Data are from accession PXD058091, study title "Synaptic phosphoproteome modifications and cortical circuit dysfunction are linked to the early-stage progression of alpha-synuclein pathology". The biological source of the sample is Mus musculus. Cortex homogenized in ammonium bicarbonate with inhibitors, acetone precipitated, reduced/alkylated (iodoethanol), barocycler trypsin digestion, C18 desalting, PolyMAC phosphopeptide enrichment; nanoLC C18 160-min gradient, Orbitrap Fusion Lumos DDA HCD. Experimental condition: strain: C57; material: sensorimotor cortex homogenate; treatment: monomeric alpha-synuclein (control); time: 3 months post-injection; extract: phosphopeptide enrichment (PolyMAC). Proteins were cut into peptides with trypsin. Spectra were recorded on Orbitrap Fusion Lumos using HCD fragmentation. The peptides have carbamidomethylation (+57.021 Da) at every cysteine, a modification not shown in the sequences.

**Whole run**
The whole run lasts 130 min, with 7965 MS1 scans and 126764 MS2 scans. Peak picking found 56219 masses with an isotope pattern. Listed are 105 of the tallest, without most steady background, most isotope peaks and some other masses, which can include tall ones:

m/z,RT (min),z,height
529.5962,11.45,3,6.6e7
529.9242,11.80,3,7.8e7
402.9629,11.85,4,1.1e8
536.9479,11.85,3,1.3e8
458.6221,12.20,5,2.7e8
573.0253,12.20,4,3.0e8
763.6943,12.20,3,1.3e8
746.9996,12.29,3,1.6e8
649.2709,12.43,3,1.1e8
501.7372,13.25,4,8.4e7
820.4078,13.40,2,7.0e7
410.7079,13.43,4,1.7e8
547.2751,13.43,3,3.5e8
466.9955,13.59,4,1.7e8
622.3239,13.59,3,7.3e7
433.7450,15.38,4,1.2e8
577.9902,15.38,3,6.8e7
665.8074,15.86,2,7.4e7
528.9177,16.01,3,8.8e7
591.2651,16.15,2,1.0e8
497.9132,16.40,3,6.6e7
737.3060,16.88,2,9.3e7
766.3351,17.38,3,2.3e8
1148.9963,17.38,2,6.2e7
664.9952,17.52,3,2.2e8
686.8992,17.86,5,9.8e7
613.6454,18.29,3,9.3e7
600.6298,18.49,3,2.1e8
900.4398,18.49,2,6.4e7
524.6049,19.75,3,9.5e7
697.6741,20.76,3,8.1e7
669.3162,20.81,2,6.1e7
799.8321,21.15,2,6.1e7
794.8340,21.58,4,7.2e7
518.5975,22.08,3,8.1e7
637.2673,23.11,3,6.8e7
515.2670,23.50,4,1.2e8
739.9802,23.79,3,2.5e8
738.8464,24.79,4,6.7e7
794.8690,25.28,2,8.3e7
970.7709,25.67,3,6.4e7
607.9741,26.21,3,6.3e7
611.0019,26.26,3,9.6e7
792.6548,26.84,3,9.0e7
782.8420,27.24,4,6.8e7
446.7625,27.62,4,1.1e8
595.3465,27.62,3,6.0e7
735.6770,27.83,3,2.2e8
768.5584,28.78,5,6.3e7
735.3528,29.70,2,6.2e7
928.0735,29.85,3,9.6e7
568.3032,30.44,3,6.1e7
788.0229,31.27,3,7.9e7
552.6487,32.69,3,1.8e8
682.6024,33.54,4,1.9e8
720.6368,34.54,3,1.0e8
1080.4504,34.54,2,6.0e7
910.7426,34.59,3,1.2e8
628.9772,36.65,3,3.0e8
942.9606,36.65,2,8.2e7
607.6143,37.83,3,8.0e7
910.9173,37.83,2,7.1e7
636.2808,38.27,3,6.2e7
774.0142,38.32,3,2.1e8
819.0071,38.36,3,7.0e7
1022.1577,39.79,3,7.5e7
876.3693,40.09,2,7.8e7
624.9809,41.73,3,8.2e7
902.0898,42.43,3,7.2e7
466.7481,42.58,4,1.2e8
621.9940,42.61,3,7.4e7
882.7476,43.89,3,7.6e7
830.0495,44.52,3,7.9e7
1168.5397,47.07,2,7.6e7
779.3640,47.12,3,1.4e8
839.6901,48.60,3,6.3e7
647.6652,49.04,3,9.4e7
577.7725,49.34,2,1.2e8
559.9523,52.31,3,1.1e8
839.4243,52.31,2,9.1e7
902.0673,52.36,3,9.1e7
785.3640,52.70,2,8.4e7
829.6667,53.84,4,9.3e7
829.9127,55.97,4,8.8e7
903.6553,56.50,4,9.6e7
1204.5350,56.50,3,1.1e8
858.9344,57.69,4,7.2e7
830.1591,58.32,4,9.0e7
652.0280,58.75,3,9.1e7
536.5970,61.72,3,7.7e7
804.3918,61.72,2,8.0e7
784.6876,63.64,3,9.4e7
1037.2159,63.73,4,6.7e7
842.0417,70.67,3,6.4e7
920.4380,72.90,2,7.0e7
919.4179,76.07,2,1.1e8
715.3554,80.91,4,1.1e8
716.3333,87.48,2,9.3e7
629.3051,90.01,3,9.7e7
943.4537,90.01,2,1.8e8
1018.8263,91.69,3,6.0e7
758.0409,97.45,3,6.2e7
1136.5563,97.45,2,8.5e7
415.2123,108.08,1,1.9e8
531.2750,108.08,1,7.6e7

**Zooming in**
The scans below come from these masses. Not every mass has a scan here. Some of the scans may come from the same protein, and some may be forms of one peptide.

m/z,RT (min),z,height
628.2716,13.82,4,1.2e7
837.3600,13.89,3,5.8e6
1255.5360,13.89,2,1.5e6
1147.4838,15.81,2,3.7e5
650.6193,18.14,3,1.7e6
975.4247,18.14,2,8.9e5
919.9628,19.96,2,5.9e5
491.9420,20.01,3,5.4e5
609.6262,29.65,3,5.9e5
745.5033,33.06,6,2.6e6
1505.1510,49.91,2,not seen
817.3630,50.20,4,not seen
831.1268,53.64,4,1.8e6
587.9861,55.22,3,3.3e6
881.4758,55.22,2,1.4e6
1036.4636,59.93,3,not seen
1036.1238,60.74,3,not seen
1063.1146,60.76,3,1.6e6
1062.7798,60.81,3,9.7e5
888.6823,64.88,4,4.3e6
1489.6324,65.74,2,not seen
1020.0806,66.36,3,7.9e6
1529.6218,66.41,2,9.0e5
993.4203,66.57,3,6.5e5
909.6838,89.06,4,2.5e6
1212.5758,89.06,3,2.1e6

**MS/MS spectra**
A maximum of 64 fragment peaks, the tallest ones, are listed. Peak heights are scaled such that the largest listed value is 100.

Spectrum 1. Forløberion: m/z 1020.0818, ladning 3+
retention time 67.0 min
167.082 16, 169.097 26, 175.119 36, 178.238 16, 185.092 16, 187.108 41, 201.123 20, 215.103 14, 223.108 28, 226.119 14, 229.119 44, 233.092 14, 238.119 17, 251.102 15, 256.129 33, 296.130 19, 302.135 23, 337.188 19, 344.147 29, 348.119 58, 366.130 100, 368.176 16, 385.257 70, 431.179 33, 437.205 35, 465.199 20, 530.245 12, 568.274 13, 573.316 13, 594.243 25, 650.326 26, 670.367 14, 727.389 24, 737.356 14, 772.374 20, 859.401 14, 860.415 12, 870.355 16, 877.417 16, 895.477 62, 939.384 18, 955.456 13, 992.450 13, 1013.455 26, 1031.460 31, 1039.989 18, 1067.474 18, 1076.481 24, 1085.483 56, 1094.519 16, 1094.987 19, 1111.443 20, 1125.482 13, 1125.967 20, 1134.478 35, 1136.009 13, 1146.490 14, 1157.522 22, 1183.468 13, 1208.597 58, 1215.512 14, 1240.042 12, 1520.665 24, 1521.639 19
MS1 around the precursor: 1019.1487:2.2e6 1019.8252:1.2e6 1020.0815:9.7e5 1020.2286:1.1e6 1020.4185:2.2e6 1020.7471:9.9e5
Interpretation: YSDVEVPASVTGHSFAS[+79.9663]DGDSGTCS[+79.9663]PLR, likely; YSDVEVPASVTGHS[+79.9663]FASDGDSGTCS[+79.9663]PLR, long shot; YSDVEVPASVTGHSFAS[+79.9663]DGDSGT[+79.9663]CSPLR, long shot
The peaks do not settle the modification site.
Source protein: Alpha-adducin (Add1, Q9QYC0)
Interpreted peaks (first sequence):
y1 175.119
a2 223.108
b2-H2O 233.092
int(PAS-H2O) 238.119
b2 251.102
int(PAS) 256.129
int(SDV) 302.135
int(DVE) 344.147
b3-H2O 348.119
b3 366.130
y3 385.257
int(SDVE) 431.179
a4 437.205
b4 465.199
b5 594.243
y7-H3PO4 772.374
y7 870.355
y8-H2O 939.384
y10-H3PO4 1031.460
y22-H3PO4^2 1134.478
y11-H3PO4 1146.490
y22^2 1183.468

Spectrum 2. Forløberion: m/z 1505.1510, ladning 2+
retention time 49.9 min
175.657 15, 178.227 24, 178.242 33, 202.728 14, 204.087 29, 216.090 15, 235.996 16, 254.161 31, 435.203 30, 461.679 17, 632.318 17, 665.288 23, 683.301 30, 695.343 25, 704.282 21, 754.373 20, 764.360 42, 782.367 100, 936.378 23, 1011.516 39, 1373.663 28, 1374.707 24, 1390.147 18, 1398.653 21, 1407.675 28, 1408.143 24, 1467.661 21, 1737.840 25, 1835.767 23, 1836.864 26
Interpretation: SPPDQSAVPNT[+79.9663]PPST[+79.9663]PVKLEEAGDGCAK, toss-up; SPPDQSAVPNT[+79.9663]PPS[+79.9663]TPVKLEEAGDGCAK, long shot
The peaks do not settle the modification site.
Source protein: a variant or close relative of Alpha-adducin (Add1, Q9QYC0), if the peptide is right
Interpreted peaks (first sequence):
y4 435.203
b7-H2O 665.288
b7 683.301
a8 754.373
b8-H2O 764.360
b8 782.367
y9 936.378
y13 1373.663
y17-H3PO4 1737.840

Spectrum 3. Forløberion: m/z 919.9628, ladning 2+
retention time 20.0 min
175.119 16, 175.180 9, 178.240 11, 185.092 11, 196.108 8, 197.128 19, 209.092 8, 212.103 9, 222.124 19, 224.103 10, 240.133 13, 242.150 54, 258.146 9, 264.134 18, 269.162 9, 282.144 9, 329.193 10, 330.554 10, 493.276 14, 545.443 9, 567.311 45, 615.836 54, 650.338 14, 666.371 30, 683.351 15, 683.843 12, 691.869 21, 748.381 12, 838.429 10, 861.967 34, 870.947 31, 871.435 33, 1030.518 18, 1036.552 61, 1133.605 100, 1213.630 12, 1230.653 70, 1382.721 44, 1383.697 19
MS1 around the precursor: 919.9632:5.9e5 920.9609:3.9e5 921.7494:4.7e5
Interpretation: AAVVTS[+79.9663]PPPTTAPHKER, very likely
Source protein: Alpha-adducin (Add1, Q9QYC0)
Interpreted peaks:
y1 175.119
int(KE-H2O) 240.133
b3 242.150
int(KE) 258.146
y10^2 567.311
y11^2 615.836
y12-H3PO4^2 650.338
y5 666.371
y9 1036.552
y10 1133.605
y11-NH3 1213.630
y11 1230.653

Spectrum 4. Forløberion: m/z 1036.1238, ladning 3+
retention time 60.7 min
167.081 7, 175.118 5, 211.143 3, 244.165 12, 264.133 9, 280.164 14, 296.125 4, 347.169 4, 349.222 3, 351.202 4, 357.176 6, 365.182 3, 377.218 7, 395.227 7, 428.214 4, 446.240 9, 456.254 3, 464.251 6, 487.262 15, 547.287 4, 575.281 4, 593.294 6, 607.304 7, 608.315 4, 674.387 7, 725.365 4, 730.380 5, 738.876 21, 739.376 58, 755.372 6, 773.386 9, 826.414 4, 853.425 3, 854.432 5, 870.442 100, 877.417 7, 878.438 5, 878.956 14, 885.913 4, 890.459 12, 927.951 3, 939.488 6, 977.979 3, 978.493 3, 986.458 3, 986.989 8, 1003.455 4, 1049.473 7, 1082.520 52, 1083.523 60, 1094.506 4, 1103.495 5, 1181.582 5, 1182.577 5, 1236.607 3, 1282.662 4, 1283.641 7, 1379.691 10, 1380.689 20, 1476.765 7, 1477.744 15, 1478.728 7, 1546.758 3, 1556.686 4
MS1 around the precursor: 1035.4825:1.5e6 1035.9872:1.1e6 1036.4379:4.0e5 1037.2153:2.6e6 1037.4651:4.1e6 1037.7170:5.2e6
Interpretation: KYSDVEVPASVTGHSFAS[+79.9663]DGDSGTCSPLR, long shot; KYSDVEVPAS[+79.9663]VTGHSFASDGDSGTCSPLR, long shot; KYSDVEVPASVTGHS[+79.9663]FASDGDSGTCSPLR, long shot; KYSDVEVPASVT[+79.9663]GHSFASDGDSGTCSPLR, long shot
The peaks do not settle the modification site.
Source protein: Alpha-adducin (Add1, Q9QYC0), if the peptide is right
Interpreted peaks (first sequence):
y1 175.118
a3 351.202
b5-H2O 575.281
b5 593.294
y8 877.417
precursor-H3PO4^3 1003.455
y10 1049.473
y22-H3PO4^2 1094.506

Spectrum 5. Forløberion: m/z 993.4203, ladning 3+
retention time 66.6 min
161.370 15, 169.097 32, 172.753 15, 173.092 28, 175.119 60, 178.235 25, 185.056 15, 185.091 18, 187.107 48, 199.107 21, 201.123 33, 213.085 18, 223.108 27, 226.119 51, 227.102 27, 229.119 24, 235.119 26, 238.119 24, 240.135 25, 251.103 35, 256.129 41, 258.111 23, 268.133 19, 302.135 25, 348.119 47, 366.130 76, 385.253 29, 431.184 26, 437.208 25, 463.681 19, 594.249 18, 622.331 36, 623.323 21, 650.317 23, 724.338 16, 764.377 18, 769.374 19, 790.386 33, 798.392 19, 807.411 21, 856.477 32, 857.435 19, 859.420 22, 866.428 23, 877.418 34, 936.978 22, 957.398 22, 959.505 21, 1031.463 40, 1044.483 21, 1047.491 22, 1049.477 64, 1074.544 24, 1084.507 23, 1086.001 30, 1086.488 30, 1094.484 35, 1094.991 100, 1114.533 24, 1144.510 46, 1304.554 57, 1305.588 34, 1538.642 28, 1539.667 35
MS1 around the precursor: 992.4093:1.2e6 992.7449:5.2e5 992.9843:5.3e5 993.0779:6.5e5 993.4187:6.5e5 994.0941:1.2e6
Interpretation: YSDVEVPASVTGHSFAS[+79.9663]DGDSGTCSPLR, likely; YSDVEVPASVTGHSFASDGDS[+79.9663]GTCSPLR, long shot; YSDVEVPASVTGHSFASDGDSGTCS[+79.9663]PLR, long shot
The peaks do not settle the modification site.
Source protein: Alpha-adducin (Add1, Q9QYC0)
Interpreted peaks (first sequence):
y1 175.119
a2 223.108
int(PAS-H2O) 238.119
b2 251.103
int(PAS) 256.129
int(SDV) 302.135
b3-H2O 348.119
b3 366.130
y3 385.253
b5 594.249
y7 790.386
y8-H2O 859.420
y8 877.418
y10-H2O 1031.463
b10 1047.491
y10 1049.477
y22-H3PO4^2 1094.484
y13-H3PO4 1304.554
y15-H3PO4 1538.642

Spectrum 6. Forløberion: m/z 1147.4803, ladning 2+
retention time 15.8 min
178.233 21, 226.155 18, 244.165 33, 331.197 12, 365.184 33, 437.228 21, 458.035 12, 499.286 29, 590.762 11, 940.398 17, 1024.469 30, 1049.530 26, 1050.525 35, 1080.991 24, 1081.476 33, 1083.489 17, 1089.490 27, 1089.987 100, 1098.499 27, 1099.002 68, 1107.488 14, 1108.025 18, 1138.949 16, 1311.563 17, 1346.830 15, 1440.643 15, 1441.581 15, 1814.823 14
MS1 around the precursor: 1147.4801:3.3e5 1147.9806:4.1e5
Interpretation: WLHSGRGDDASEEGQNGS[+79.9663]SPK, toss-up; WLHSGRGDDASEEGQNGSS[+79.9663]PK, long shot; WLHSGRGDDAS[+79.9663]EEGQNGSSPK, long shot
The peaks do not settle the modification site.
Source protein: Alpha-adducin (Add1, Q9QYC0)
Interpreted peaks (first sequence):
y2-H2O 226.155
y2 244.165
y3 331.197
b3 437.228
b12 1311.563

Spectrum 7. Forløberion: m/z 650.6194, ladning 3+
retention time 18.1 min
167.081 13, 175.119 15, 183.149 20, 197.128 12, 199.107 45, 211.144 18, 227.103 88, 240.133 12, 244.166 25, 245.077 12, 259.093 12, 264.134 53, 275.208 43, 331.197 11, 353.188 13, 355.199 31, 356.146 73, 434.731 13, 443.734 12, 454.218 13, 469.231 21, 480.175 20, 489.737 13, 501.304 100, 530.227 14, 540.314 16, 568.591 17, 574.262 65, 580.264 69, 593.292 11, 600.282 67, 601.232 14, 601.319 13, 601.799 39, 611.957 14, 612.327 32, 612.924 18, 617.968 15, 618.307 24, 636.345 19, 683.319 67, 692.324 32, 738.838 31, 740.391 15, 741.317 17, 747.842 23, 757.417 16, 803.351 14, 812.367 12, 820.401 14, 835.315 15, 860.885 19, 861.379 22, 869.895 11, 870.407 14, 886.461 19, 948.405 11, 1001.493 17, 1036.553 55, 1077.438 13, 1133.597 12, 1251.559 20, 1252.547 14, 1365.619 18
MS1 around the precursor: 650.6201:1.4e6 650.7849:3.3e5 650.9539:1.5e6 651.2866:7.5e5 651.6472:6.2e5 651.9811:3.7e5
Interpretation: LPEEPSS[+79.9663]EDEQQPEKK, very likely; LPEEPS[+79.9663]SEDEQQPEKK, long shot
The peaks do not settle the modification site.
Source protein: Intersectin-1 (Itsn1, Q9Z0R4)
Interpreted peaks (first sequence):
a2 183.149
b2 211.144
y2 275.208
int(PEK) 355.199
int(PEE) 356.146
y7-H2O^2 434.731
y7^2 443.734
b4 469.231
y4 501.304
y10-H3PO4^2 600.282
y5-NH3 612.327
y15^3 612.924
precursor-H3PO4^3 617.968
precursor-H3PO4^3 iso1 618.307
y12-H3PO4^2 692.324
y6-NH3 740.391
y12^2 741.317
y6 757.417
y15-H3PO4^2 869.895
y7 886.461
y8 1001.493

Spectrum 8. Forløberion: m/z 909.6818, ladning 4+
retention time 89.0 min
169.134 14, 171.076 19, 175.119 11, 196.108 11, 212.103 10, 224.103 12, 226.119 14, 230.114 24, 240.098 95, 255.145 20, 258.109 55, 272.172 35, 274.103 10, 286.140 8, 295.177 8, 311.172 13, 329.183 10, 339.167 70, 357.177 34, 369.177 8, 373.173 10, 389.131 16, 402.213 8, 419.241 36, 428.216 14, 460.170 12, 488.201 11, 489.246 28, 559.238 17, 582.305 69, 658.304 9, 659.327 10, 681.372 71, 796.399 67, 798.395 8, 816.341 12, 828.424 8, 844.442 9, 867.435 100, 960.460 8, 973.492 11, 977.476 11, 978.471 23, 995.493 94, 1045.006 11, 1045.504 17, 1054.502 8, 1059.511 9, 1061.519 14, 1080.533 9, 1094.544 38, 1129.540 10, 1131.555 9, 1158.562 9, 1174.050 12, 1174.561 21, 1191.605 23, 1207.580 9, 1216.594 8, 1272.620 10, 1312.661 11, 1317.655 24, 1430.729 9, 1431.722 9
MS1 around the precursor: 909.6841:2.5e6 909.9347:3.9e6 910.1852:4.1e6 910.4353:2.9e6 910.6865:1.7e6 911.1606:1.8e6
Interpretation: [+42.0106]-AGSVADSDAVVKLDDGHLNNSLGS[+79.9663]PVQADVYFPR, very likely
Source protein: Galectin-related protein (Lgalsl, Q8VED9)
Interpreted peaks:
b2 171.076
y1 175.119
a3 230.114
b3-H2O 240.098
y2-NH3 255.145
b3 258.109
y2 272.172
int(ADS) 274.103
int(VAD) 286.140
a4 329.183
b4-H2O 339.167
b4 357.177
int(SVAD) 373.173
int(ADSD) 389.131
y3-NH3 402.213
y3 419.241
b5 428.216
y8-H2O^2 489.246
y4 582.305
y12-H3PO4^2 659.327
y5 681.372
y6 796.399
b9 816.341
y7 867.435
y8-H2O 977.476
y8-NH3 978.471
y8 995.493
b21^2 1054.502
y12-H3PO4 1317.655

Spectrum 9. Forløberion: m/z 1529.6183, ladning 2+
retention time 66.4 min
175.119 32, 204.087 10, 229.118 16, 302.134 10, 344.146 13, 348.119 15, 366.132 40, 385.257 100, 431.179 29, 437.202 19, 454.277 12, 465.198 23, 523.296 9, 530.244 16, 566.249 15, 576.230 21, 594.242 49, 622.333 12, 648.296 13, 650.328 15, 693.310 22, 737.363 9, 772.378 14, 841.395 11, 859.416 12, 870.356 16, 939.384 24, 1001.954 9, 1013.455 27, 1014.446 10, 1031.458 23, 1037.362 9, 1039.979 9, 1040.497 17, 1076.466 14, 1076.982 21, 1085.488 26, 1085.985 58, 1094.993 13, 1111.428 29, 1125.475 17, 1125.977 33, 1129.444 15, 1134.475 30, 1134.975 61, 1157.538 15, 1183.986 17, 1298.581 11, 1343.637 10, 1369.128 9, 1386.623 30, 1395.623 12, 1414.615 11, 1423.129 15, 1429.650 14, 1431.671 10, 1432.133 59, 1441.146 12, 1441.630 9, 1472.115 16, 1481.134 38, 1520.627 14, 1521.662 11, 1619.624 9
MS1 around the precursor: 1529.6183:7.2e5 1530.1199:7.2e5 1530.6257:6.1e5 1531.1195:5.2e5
Interpretation: YSDVEVPASVTGHSFAS[+79.9663]DGDSGTCS[+79.9663]PLR, toss-up; YSDVEVPASVTGHS[+79.9663]FASDGDSGTCS[+79.9663]PLR, long shot; YSDVEVPASVTGHSFASDGDS[+79.9663]GTCS[+79.9663]PLR, long shot
The peaks do not settle the modification site.
Source protein: Alpha-adducin (Add1, Q9QYC0)
Interpreted peaks (first sequence):
y1 175.119
int(SDV) 302.134
int(DVE) 344.146
b3-H2O 348.119
b3 366.132
y3 385.257
int(SDVE) 431.179
a4 437.202
y4-H3PO4 454.277
b4 465.198
a5 566.249
b5-H2O 576.230
b5 594.242
b6 693.310
y7-H3PO4 772.378
y8-H3PO4 859.416
y7 870.356
y8-H2O 939.384
y10-H3PO4 1031.458
y10-H2O 1111.428
y10 1129.444
y22-H3PO4^2 1134.475
y22-H3PO4^2 iso1 1134.975
b14 1429.650
precursor-H2O^2 1520.627

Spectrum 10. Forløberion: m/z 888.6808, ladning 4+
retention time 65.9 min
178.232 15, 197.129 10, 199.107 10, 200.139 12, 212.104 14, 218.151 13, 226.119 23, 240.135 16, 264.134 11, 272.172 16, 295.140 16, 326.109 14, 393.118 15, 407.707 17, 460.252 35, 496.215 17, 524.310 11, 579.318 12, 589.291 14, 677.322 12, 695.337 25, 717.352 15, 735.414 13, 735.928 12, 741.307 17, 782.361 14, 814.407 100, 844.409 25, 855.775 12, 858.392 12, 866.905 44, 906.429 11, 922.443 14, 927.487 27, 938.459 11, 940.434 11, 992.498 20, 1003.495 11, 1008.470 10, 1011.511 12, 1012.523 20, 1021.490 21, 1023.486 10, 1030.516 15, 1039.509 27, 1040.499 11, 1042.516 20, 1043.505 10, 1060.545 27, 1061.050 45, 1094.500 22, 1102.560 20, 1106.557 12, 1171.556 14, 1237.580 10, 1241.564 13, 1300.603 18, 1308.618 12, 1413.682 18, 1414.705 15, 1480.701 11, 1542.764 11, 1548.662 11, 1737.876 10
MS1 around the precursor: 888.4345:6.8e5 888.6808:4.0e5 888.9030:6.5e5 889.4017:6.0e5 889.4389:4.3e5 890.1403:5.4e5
Interpretation: EKSPPDQSAVPNT[+79.9663]PPSTPVKLEEDLPQEPTSR with an M+1 precursor, very likely
Source protein: Alpha-adducin (Add1, Q9QYC0)
Interpreted peaks:
b2-H2O 240.135
int(PNT[+79.9663]) 393.118
y7^2 407.707
y4 460.252
y5 589.291
y6 717.352
b7 782.361
y7 814.407
y8 927.487
b9 940.434
y18-NH3^2 1003.495
a10 1011.511
a10 iso1 1012.523
b10-H2O 1021.490
b10 1039.509
y9 1042.516
y19^2 1060.545
y19^2 iso1 1061.050
y10 1171.556
y11 1300.603
y12 1413.682
y15 1737.876

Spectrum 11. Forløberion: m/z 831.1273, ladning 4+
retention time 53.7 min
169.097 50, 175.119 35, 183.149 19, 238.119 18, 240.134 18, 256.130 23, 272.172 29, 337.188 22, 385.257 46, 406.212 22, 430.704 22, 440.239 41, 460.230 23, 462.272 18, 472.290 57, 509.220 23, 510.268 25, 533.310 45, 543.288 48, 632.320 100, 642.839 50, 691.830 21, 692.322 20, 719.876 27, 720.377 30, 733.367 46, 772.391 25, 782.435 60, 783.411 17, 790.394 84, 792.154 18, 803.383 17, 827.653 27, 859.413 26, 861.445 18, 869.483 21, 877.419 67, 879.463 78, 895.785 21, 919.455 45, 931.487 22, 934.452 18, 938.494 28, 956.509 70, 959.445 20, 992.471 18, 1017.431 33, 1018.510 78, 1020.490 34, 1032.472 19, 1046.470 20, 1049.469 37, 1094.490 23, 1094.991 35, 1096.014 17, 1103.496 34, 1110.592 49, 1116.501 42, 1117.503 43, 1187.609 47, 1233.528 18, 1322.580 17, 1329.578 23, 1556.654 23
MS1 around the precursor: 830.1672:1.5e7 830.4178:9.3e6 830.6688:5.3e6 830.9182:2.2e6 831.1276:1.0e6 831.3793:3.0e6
Interpretation: SKKYS[+79.9663]DVEVPASVTGHSFASDGDSGTCSPLR, toss-up; S[+79.9663]KKYSDVEVPASVTGHSFASDGDSGTCSPLR, long shot
The peaks do not settle the modification site.
Source protein: Alpha-adducin (Add1, Q9QYC0)
Interpreted peaks (first sequence):
int(PA) 169.097
y1 175.119
int(PAS-H2O) 238.119
int(PAS) 256.130
y3 385.257
y8-NH3^2 430.704
b8-H3PO4^2 460.230
y4 472.290
b8^2 509.220
y5 632.320
y6 733.367
y7 790.394
y8-H2O 859.413
y8 877.419
b8-H3PO4 919.455
b8 1017.431
y10 1049.469
y22-H2O^2 1094.490
y22-NH3^2 1094.991
y22^2 1103.496
b9 1116.501
b9 iso1 1117.503
y12-H2O 1233.528
y15 1556.654

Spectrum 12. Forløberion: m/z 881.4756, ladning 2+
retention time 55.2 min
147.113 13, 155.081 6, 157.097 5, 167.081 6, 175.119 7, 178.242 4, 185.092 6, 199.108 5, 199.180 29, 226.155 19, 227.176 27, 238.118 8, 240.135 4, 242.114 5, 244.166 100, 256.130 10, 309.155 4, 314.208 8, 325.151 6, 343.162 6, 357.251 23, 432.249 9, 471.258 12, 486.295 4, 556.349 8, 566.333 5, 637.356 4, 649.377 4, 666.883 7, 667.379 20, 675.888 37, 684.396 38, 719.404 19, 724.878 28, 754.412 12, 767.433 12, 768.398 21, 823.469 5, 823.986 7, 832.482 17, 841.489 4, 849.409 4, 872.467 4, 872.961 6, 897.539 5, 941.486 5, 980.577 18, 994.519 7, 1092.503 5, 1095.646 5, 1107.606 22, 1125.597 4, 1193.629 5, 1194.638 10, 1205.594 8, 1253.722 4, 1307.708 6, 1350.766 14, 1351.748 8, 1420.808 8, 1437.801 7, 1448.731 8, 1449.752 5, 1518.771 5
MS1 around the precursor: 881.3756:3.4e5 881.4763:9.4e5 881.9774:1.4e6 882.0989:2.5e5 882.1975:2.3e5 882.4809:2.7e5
Interpretation: LLSPGTSKIT[+79.9663]PTELPK, near certain
Source protein: Intersectin-1 (Itsn1, Q9Z0R4)
Interpreted peaks:
y1 147.113
int(PG) 155.081
int(SP-CO) 157.097
int(SP-H2O) 167.081
int(SP) 185.092
int(PT) 199.108
a2 199.180
y2-H2O 226.155
b2 227.176
int(PGT-H2O) 238.118
int(SPG) 242.114
y2 244.166
int(PGT) 256.130
b3 314.208
int(SPGT) 343.162
y3 357.251
int(PGTSK) 471.258
y4 486.295
y6-NH3 667.379
y13-H3PO4^2 675.888
y6 684.396
y14-H3PO4^2 719.404
y13^2 724.878
b8-NH3 767.433
y14^2 768.398
precursor-H3PO4^2 832.482
precursor-H2O^2 872.467
precursor-NH3^2 872.961
b9 897.539
b10-H3PO4 980.577
y10-H3PO4 1095.646
y10 1193.629
y12-H3PO4 1253.722
b13-H3PO4 1307.708
y13-H3PO4 1350.766
b14-H3PO4 1420.808
y14-H3PO4 1437.801
y13 1448.731
b14 1518.771

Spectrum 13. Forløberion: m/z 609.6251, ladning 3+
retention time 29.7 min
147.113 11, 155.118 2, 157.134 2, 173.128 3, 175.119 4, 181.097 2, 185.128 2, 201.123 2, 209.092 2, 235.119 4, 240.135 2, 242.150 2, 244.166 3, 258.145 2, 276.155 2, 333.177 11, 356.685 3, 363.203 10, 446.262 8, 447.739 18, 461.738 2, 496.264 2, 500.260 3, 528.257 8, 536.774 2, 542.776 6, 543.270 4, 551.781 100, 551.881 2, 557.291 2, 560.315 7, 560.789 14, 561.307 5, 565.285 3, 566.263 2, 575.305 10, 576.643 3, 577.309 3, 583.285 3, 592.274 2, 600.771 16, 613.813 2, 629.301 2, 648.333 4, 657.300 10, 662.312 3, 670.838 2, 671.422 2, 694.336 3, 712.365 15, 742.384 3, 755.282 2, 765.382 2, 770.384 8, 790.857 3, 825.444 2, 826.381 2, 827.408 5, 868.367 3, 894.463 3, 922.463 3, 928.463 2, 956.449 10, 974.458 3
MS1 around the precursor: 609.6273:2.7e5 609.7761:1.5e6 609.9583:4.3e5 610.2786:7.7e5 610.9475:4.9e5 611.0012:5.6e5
Interpretation: STSIDTGPTES[+79.9663]PASLKR, likely; STSIDTGPT[+79.9663]ESPASLKR, long shot
The peaks do not settle the modification site.
Source protein: Intersectin-1 (Itsn1, Q9Z0R4)
Interpreted peaks (first sequence):
y1 175.119
y10^2 583.285
b7 662.312
y13-H3PO4^2 670.838
y6 671.422

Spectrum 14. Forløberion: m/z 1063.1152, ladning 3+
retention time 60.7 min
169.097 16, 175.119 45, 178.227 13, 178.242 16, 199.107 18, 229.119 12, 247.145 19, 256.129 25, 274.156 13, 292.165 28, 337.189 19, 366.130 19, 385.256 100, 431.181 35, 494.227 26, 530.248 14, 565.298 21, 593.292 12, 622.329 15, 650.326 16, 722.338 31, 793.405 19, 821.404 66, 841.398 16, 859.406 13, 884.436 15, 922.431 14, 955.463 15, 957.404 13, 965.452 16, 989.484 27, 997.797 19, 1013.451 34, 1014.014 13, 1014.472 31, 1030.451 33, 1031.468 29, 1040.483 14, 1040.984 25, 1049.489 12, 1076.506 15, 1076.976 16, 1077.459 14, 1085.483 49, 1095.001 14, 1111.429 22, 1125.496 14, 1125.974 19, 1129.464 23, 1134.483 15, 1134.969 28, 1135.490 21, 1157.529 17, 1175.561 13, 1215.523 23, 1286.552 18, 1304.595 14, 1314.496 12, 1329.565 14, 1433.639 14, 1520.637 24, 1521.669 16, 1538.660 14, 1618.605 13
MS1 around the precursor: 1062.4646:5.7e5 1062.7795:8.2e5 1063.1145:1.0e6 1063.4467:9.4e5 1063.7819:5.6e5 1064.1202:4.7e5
Interpretation: KYSDVEVPASVTGHSFAS[+79.9663]DGDSGTCS[+79.9663]PLR with an M+1 precursor, toss-up; KYSDVEVPASVTGHSFAS[+79.9663]DGDS[+79.9663]GTCSPLR with an M+1 precursor, long shot; KYSDVEVPAS[+79.9663]VTGHSFASDGDSGTCS[+79.9663]PLR with an M+1 precursor, long shot; KYSDVEVPASVT[+79.9663]GHSFASDGDSGTCS[+79.9663]PLR with an M+1 precursor, long shot
The peaks do not settle the modification site.
Source protein: Alpha-adducin (Add1, Q9QYC0), if the peptide is right
Interpreted peaks (first sequence):
y1 175.119
int(PAS) 256.129
b2-H2O 274.156
b2 292.165
int(YSD) 366.130
y3 385.256
b4 494.227
b10-NH3^2 530.248
a5 565.298
b5 593.292
b6 722.338
a7 793.405
b7 821.404
y8-H3PO4 859.406
b9 989.484
y10-H3PO4 1031.468
y10-H2O 1111.429
y22-H3PO4^2 1134.483
y15-H3PO4 1618.605

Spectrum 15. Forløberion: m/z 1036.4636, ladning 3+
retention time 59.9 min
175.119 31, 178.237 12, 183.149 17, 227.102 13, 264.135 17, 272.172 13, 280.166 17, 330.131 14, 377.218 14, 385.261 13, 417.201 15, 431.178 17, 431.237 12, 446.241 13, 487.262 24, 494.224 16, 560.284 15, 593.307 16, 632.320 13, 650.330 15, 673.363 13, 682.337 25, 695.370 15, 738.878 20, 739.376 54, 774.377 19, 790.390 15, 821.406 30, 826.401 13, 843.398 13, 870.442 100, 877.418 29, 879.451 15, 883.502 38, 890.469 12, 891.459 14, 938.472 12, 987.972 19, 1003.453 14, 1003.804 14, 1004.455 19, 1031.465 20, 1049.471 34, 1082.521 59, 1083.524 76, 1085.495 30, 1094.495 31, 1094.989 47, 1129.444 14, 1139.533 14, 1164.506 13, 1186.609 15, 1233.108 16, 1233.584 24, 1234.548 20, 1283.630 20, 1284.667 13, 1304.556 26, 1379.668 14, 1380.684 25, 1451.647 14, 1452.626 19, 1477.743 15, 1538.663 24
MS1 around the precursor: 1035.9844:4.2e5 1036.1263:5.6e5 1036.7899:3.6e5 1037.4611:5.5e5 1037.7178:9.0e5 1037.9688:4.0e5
Interpretation: KYSDVEVPASVTGHSFAS[+79.9663]DGDSGTCSPLR with an M+1 precursor, very likely
Source protein: Alpha-adducin (Add1, Q9QYC0)
Interpreted peaks:
y1 175.119
y3 385.261
int(SDVE) 431.178
b4 494.224
y5 632.320
y7 790.390
b7 821.406
y8 877.418
precursor-H3PO4^3 1003.453
y10-H2O 1031.465
y10 1049.471
y22-H3PO4^2 1094.495
y22-H3PO4^2 iso1 1094.989
y11 1164.506
y13-H3PO4 1304.556
y14-H3PO4 1451.647
y15-H3PO4 1538.663

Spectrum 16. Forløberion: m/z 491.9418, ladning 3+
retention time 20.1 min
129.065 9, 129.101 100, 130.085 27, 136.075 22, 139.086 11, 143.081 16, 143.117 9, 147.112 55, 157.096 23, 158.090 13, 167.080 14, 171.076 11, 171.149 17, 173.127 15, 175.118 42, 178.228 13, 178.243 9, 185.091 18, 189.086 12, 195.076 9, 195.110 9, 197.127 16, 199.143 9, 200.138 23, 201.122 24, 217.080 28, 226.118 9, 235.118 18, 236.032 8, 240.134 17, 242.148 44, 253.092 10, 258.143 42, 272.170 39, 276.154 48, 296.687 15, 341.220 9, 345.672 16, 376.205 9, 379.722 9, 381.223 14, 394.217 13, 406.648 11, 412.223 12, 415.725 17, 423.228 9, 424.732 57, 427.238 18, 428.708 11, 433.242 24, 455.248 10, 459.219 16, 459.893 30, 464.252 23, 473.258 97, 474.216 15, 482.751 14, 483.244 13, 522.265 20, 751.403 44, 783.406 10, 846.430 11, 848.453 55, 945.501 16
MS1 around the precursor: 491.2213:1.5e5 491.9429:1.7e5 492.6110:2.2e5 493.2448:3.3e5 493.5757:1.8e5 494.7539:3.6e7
Interpretation: AAVVTSPPPTTAPHK, near certain
Source protein: Alpha-adducin (Add1, Q9QYC0)
Interpreted peaks:
y1-H2O 129.101
y1-NH3 130.085
b2 143.081
y1 147.112
b3 242.148
b4 341.220
y7^2 376.205
y3 381.223
y8-H2O^2 415.725
y8^2 424.732
y9-H2O^2 464.252
y9^2 473.258
y7 751.403
y8 848.453
y9 945.501

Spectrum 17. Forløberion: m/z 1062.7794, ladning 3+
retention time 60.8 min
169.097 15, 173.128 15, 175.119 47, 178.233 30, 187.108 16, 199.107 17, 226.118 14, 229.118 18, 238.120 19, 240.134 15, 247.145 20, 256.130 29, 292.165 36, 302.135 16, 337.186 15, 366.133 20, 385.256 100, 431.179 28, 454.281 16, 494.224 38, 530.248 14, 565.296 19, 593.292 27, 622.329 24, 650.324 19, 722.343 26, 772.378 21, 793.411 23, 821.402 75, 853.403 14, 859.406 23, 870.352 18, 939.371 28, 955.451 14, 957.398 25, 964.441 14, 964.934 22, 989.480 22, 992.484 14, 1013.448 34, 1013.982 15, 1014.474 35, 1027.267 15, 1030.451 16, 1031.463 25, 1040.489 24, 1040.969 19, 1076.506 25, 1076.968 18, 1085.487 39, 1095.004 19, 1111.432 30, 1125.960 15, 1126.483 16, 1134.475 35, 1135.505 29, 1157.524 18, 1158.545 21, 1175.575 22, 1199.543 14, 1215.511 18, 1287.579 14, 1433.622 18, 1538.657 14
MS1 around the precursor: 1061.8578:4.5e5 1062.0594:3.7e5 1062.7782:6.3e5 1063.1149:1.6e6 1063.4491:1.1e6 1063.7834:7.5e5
Interpretation: KYSDVEVPASVTGHSFAS[+79.9663]DGDSGTCS[+79.9663]PLR, toss-up; KYSDVEVPASVT[+79.9663]GHSFASDGDSGTCS[+79.9663]PLR, long shot; KYSDVEVPASVTGHS[+79.9663]FASDGDSGTCS[+79.9663]PLR, long shot; KYSDVEVPAS[+79.9663]VTGHSFASDGDSGTCS[+79.9663]PLR, long shot
The peaks do not settle the modification site.
Source protein: Alpha-adducin (Add1, Q9QYC0)
Interpreted peaks (first sequence):
int(PA) 169.097
y1 175.119
int(SV) 187.108
int(VE) 229.118
int(PAS-H2O) 238.120
int(PAS) 256.130
b2 292.165
int(SDV) 302.135
y3 385.256
int(SDVE) 431.179
y4-H3PO4 454.281
b4 494.224
b10-NH3^2 530.248
a5 565.296
b5 593.292
b6 722.343
y7-H3PO4 772.378
a7 793.411
b7 821.402
y8-H3PO4 859.406
y7 870.352
y8-H2O 939.371
y8 957.398
b9 989.480
y10-H3PO4 1031.463
y10-H2O 1111.432
y22-H3PO4^2 1134.475
b11 1175.575

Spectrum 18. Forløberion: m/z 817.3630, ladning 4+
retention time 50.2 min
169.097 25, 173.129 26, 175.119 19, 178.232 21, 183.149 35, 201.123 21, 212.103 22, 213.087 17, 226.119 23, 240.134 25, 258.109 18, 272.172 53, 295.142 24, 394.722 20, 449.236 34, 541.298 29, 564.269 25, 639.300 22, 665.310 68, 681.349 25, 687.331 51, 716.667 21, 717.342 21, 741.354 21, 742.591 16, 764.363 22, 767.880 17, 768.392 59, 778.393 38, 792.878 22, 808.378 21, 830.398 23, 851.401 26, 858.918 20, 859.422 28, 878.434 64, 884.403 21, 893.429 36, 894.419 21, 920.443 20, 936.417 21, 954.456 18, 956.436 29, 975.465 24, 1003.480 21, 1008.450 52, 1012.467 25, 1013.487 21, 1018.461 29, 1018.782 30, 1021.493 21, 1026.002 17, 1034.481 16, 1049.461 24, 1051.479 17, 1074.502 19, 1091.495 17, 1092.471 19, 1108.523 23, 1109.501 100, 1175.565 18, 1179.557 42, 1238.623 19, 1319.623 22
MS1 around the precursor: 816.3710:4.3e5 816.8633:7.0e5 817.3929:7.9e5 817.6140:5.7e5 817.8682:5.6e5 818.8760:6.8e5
Interpretation: EKS[+79.9663]PPDQSAVPNT[+79.9663]PPSTPVKLEEAGDGCAK, toss-up; EKSPPDQS[+79.9663]AVPNT[+79.9663]PPSTPVKLEEAGDGCAK, long shot
The peaks do not settle the modification site.
Source protein: a variant or close relative of Alpha-adducin (Add1, Q9QYC0), if the peptide is right
Interpreted peaks (first sequence):
y2-NH3 201.123
b2-H2O 240.134
int(EAG) 258.109
y13^2 687.331
y20^3 716.667
b7-H3PO4 764.363
precursor-H3PO4^4 792.878
b8-H3PO4 851.401
y17^2 878.434
b10-H3PO4 1021.493
y10 1049.461
y20^2 1074.502
b20^2 1109.501

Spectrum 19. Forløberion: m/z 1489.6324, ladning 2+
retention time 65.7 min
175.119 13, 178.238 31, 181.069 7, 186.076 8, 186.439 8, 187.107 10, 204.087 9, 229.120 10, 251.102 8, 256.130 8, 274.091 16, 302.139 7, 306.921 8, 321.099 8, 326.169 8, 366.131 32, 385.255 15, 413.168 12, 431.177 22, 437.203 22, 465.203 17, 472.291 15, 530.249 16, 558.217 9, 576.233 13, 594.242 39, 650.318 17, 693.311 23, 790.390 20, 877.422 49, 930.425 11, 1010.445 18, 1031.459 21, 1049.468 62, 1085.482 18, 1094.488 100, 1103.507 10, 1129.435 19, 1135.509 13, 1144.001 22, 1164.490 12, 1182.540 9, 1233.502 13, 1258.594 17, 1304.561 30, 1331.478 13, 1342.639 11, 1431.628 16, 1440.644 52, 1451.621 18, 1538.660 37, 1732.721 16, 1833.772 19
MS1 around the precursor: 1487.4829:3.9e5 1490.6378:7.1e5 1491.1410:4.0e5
Interpretation: YSDVEVPASVTGHSFAS[+79.9663]DGDSGTCSPLR, near certain
Source protein: Alpha-adducin (Add1, Q9QYC0)
Interpreted peaks:
y1 175.119
int(SV) 187.107
int(VE) 229.120
b2 251.102
int(PAS) 256.130
b3 366.131
y3 385.255
int(SDVE) 431.177
a4 437.203
b4 465.203
y4 472.291
b5-H2O 576.233
b5 594.242
b6 693.311
y7 790.390
y8 877.422
b9-H2O 930.425
y20-H3PO4^2 1010.445
y10-H2O 1031.459
y10 1049.468
y22-H3PO4^2 1094.488
y11 1164.490
y12-H3PO4 1233.502
y13-H3PO4 1304.561
y12 1331.478
b13 1342.639
precursor-H3PO4^2 1440.644
y14-H3PO4 1451.621
y15-H3PO4 1538.660
y17-H3PO4 1732.721
y18-H3PO4 1833.772

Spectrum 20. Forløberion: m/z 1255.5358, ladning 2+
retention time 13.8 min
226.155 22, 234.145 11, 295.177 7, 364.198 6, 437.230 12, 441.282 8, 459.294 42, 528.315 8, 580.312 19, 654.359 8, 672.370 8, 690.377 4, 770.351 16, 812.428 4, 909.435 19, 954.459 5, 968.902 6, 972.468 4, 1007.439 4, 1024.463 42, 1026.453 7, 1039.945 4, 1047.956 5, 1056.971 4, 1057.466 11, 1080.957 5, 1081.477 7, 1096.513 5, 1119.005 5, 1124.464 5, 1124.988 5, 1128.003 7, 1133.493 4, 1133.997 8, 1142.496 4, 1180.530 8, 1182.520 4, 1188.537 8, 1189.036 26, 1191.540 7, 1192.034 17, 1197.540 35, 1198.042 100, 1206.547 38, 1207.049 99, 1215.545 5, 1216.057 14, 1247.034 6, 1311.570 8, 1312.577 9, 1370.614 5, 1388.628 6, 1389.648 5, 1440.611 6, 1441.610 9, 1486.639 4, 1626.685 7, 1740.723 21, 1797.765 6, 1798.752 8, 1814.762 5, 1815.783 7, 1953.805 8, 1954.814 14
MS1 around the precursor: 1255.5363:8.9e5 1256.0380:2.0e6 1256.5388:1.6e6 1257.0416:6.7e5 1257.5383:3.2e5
Interpretation: WLHSGRGDDASEEGQN[+0.9840]GSS[+79.9663]PKSK, very likely
Source protein: Alpha-adducin (Add1, Q9QYC0)
Interpreted peaks:
y2 234.145
b3 437.230
y4-H2O 441.282
y4 459.294
y5-H3PO4 528.315
y7-H3PO4 672.370
y7 770.351
b8 909.435
y10-H3PO4 972.468
b9-NH3 1007.439
b9 1024.463
y21-H3PO4^2 1056.971
b22-H3PO4^2 1133.493
b22-H3PO4^2 iso1 1133.997
b11 1182.520
precursor-H3PO4^2 1206.547
precursor-H3PO4^2 iso1 1207.049
precursor-NH3^2 1247.034
b12 1311.570
b12 iso1 1312.577
y14-H3PO4 1388.628
b13 1440.611
b13 iso1 1441.610
b16 1740.723
b17 1797.765
b19-H3PO4 1953.805
b19-H3PO4 iso1 1954.814

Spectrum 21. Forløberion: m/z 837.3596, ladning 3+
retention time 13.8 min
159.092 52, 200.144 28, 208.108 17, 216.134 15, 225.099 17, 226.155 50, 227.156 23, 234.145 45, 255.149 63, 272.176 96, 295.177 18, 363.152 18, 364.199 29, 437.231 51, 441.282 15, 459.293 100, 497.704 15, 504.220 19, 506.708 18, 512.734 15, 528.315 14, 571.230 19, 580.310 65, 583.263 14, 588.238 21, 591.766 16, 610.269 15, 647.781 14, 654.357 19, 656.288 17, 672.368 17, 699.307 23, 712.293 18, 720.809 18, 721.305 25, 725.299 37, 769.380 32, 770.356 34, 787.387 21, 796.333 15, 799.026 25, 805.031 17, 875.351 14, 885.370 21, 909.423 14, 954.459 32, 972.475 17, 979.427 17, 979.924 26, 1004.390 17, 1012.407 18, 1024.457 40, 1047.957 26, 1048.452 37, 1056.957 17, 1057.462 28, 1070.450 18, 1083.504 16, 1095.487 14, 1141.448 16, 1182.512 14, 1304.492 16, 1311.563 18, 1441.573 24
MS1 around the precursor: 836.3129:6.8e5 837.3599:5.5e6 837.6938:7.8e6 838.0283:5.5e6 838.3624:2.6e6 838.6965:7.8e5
Same neutral mass as scan 20, at another charge and at about the same time. A modification may sit on another residue here, which would move the fragments between the two sites. Shared peaks include scan 20's b3, b8, b9, b11, b12, y2, y4 and y7.
Interpretation: WLHSGRGDDASEEGQN[+0.9840]GS[+79.9663]SPKSK, very likely
Source protein: Alpha-adducin (Add1, Q9QYC0)
Interpreted peaks:
imm(W) 159.092
y2-H2O 216.134
int(HS) 225.099
int(PK) 226.155
y2 234.145
a2 272.176
b3 437.231
y4-H2O 441.282
y4 459.293
b9-NH3^2 504.220
b9^2 512.734
y5-H2O 528.315
b11-NH3^2 583.263
b11^2 591.766
b12-NH3^2 647.781
b12^2 656.288
y7-H3PO4 672.368
b13-NH3^2 712.293
b13^2 720.809
b13^2 iso1 721.305
y7 770.356
y8-H3PO4 787.387
y8 885.370
b8 909.423
y10-H3PO4 972.475
b9 1024.457
y21-H3PO4^2 1056.957
y21-H3PO4^2 iso1 1057.462
y10 1070.450
b10 1095.487
b11 1182.512
b12 1311.563

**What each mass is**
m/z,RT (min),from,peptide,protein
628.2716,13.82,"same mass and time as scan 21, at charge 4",WLHSGRGDDASEEGQN[+0.9840]GS[+79.9663]SPKSK,Add1
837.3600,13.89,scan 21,WLHSGRGDDASEEGQN[+0.9840]GS[+79.9663]SPKSK,Add1
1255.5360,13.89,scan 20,WLHSGRGDDASEEGQN[+0.9840]GSS[+79.9663]PKSK,Add1
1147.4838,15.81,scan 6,WLHSGRGDDASEEGQNGS[+79.9663]SPK (site uncertain),Add1
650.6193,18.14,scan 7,LPEEPSS[+79.9663]EDEQQPEKK (site uncertain),Itsn1
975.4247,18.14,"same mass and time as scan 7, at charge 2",LPEEPSS[+79.9663]EDEQQPEKK (site uncertain),Itsn1
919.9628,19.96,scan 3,AAVVTS[+79.9663]PPPTTAPHKER,Add1
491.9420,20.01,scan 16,AAVVTSPPPTTAPHK,Add1
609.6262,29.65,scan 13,STSIDTGPTES[+79.9663]PASLKR (site uncertain),Itsn1
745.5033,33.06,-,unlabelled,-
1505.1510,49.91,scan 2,SPPDQSAVPNT[+79.9663]PPST[+79.9663]PVKLEEAGDGCAK (only a guess),"a variant or close relative of Add1, if the peptide is right"
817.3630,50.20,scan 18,EKS[+79.9663]PPDQSAVPNT[+79.9663]PPSTPVKLEEAGDGCAK (only a guess),"a variant or close relative of Add1, if the peptide is right"
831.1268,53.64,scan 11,SKKYS[+79.9663]DVEVPASVTGHSFASDGDSGTCSPLR (site uncertain),Add1
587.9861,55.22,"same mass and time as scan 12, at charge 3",LLSPGTSKIT[+79.9663]PTELPK,Itsn1
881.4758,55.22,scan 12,LLSPGTSKIT[+79.9663]PTELPK,Itsn1
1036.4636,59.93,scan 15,KYSDVEVPASVTGHSFAS[+79.9663]DGDSGTCSPLR with an M+1 precursor,Add1
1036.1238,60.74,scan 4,KYSDVEVPASVTGHSFAS[+79.9663]DGDSGTCSPLR (only a guess),"Add1, if the peptide is right"
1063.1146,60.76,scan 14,KYSDVEVPASVTGHSFAS[+79.9663]DGDSGTCS[+79.9663]PLR with an M+1 precursor (only a guess),"Add1, if the peptide is right"
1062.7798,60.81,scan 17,KYSDVEVPASVTGHSFAS[+79.9663]DGDSGTCS[+79.9663]PLR (site uncertain),Add1
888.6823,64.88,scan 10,EKSPPDQSAVPNT[+79.9663]PPSTPVKLEEDLPQEPTSR with an M+1 precursor,Add1
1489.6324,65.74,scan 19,YSDVEVPASVTGHSFAS[+79.9663]DGDSGTCSPLR,Add1
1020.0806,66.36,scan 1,YSDVEVPASVTGHSFAS[+79.9663]DGDSGTCS[+79.9663]PLR (site uncertain),Add1
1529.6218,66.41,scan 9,YSDVEVPASVTGHSFAS[+79.9663]DGDSGTCS[+79.9663]PLR (site uncertain),Add1
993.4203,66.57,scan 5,YSDVEVPASVTGHSFAS[+79.9663]DGDSGTCSPLR (site uncertain),Add1
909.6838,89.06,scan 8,[+42.0106]-AGSVADSDAVVKLDDGHLNNSLGS[+79.9663]PVQADVYFPR,Lgalsl
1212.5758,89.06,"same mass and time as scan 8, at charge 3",[+42.0106]-AGSVADSDAVVKLDDGHLNNSLGS[+79.9663]PVQADVYFPR,Lgalsl

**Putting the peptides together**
- Scans 1, 3, 5, 6, 9, 10, 11, 15, 16, 17, 19, 20 and 21: 8 peptides of Alpha-adducin (Add1, Q9QYC0). These scans cover residues 7-23, 404-434, 447-469 and 598-629 of its 735 residues. Scans 2, 4, 14 and 18 may belong here too.
- Scans 7, 12 and 13: 3 peptides of Intersectin-1 (Itsn1, Q9Z0R4). These scans cover residues 329-344, 969-985 and 1128-1143 of its 1714 residues.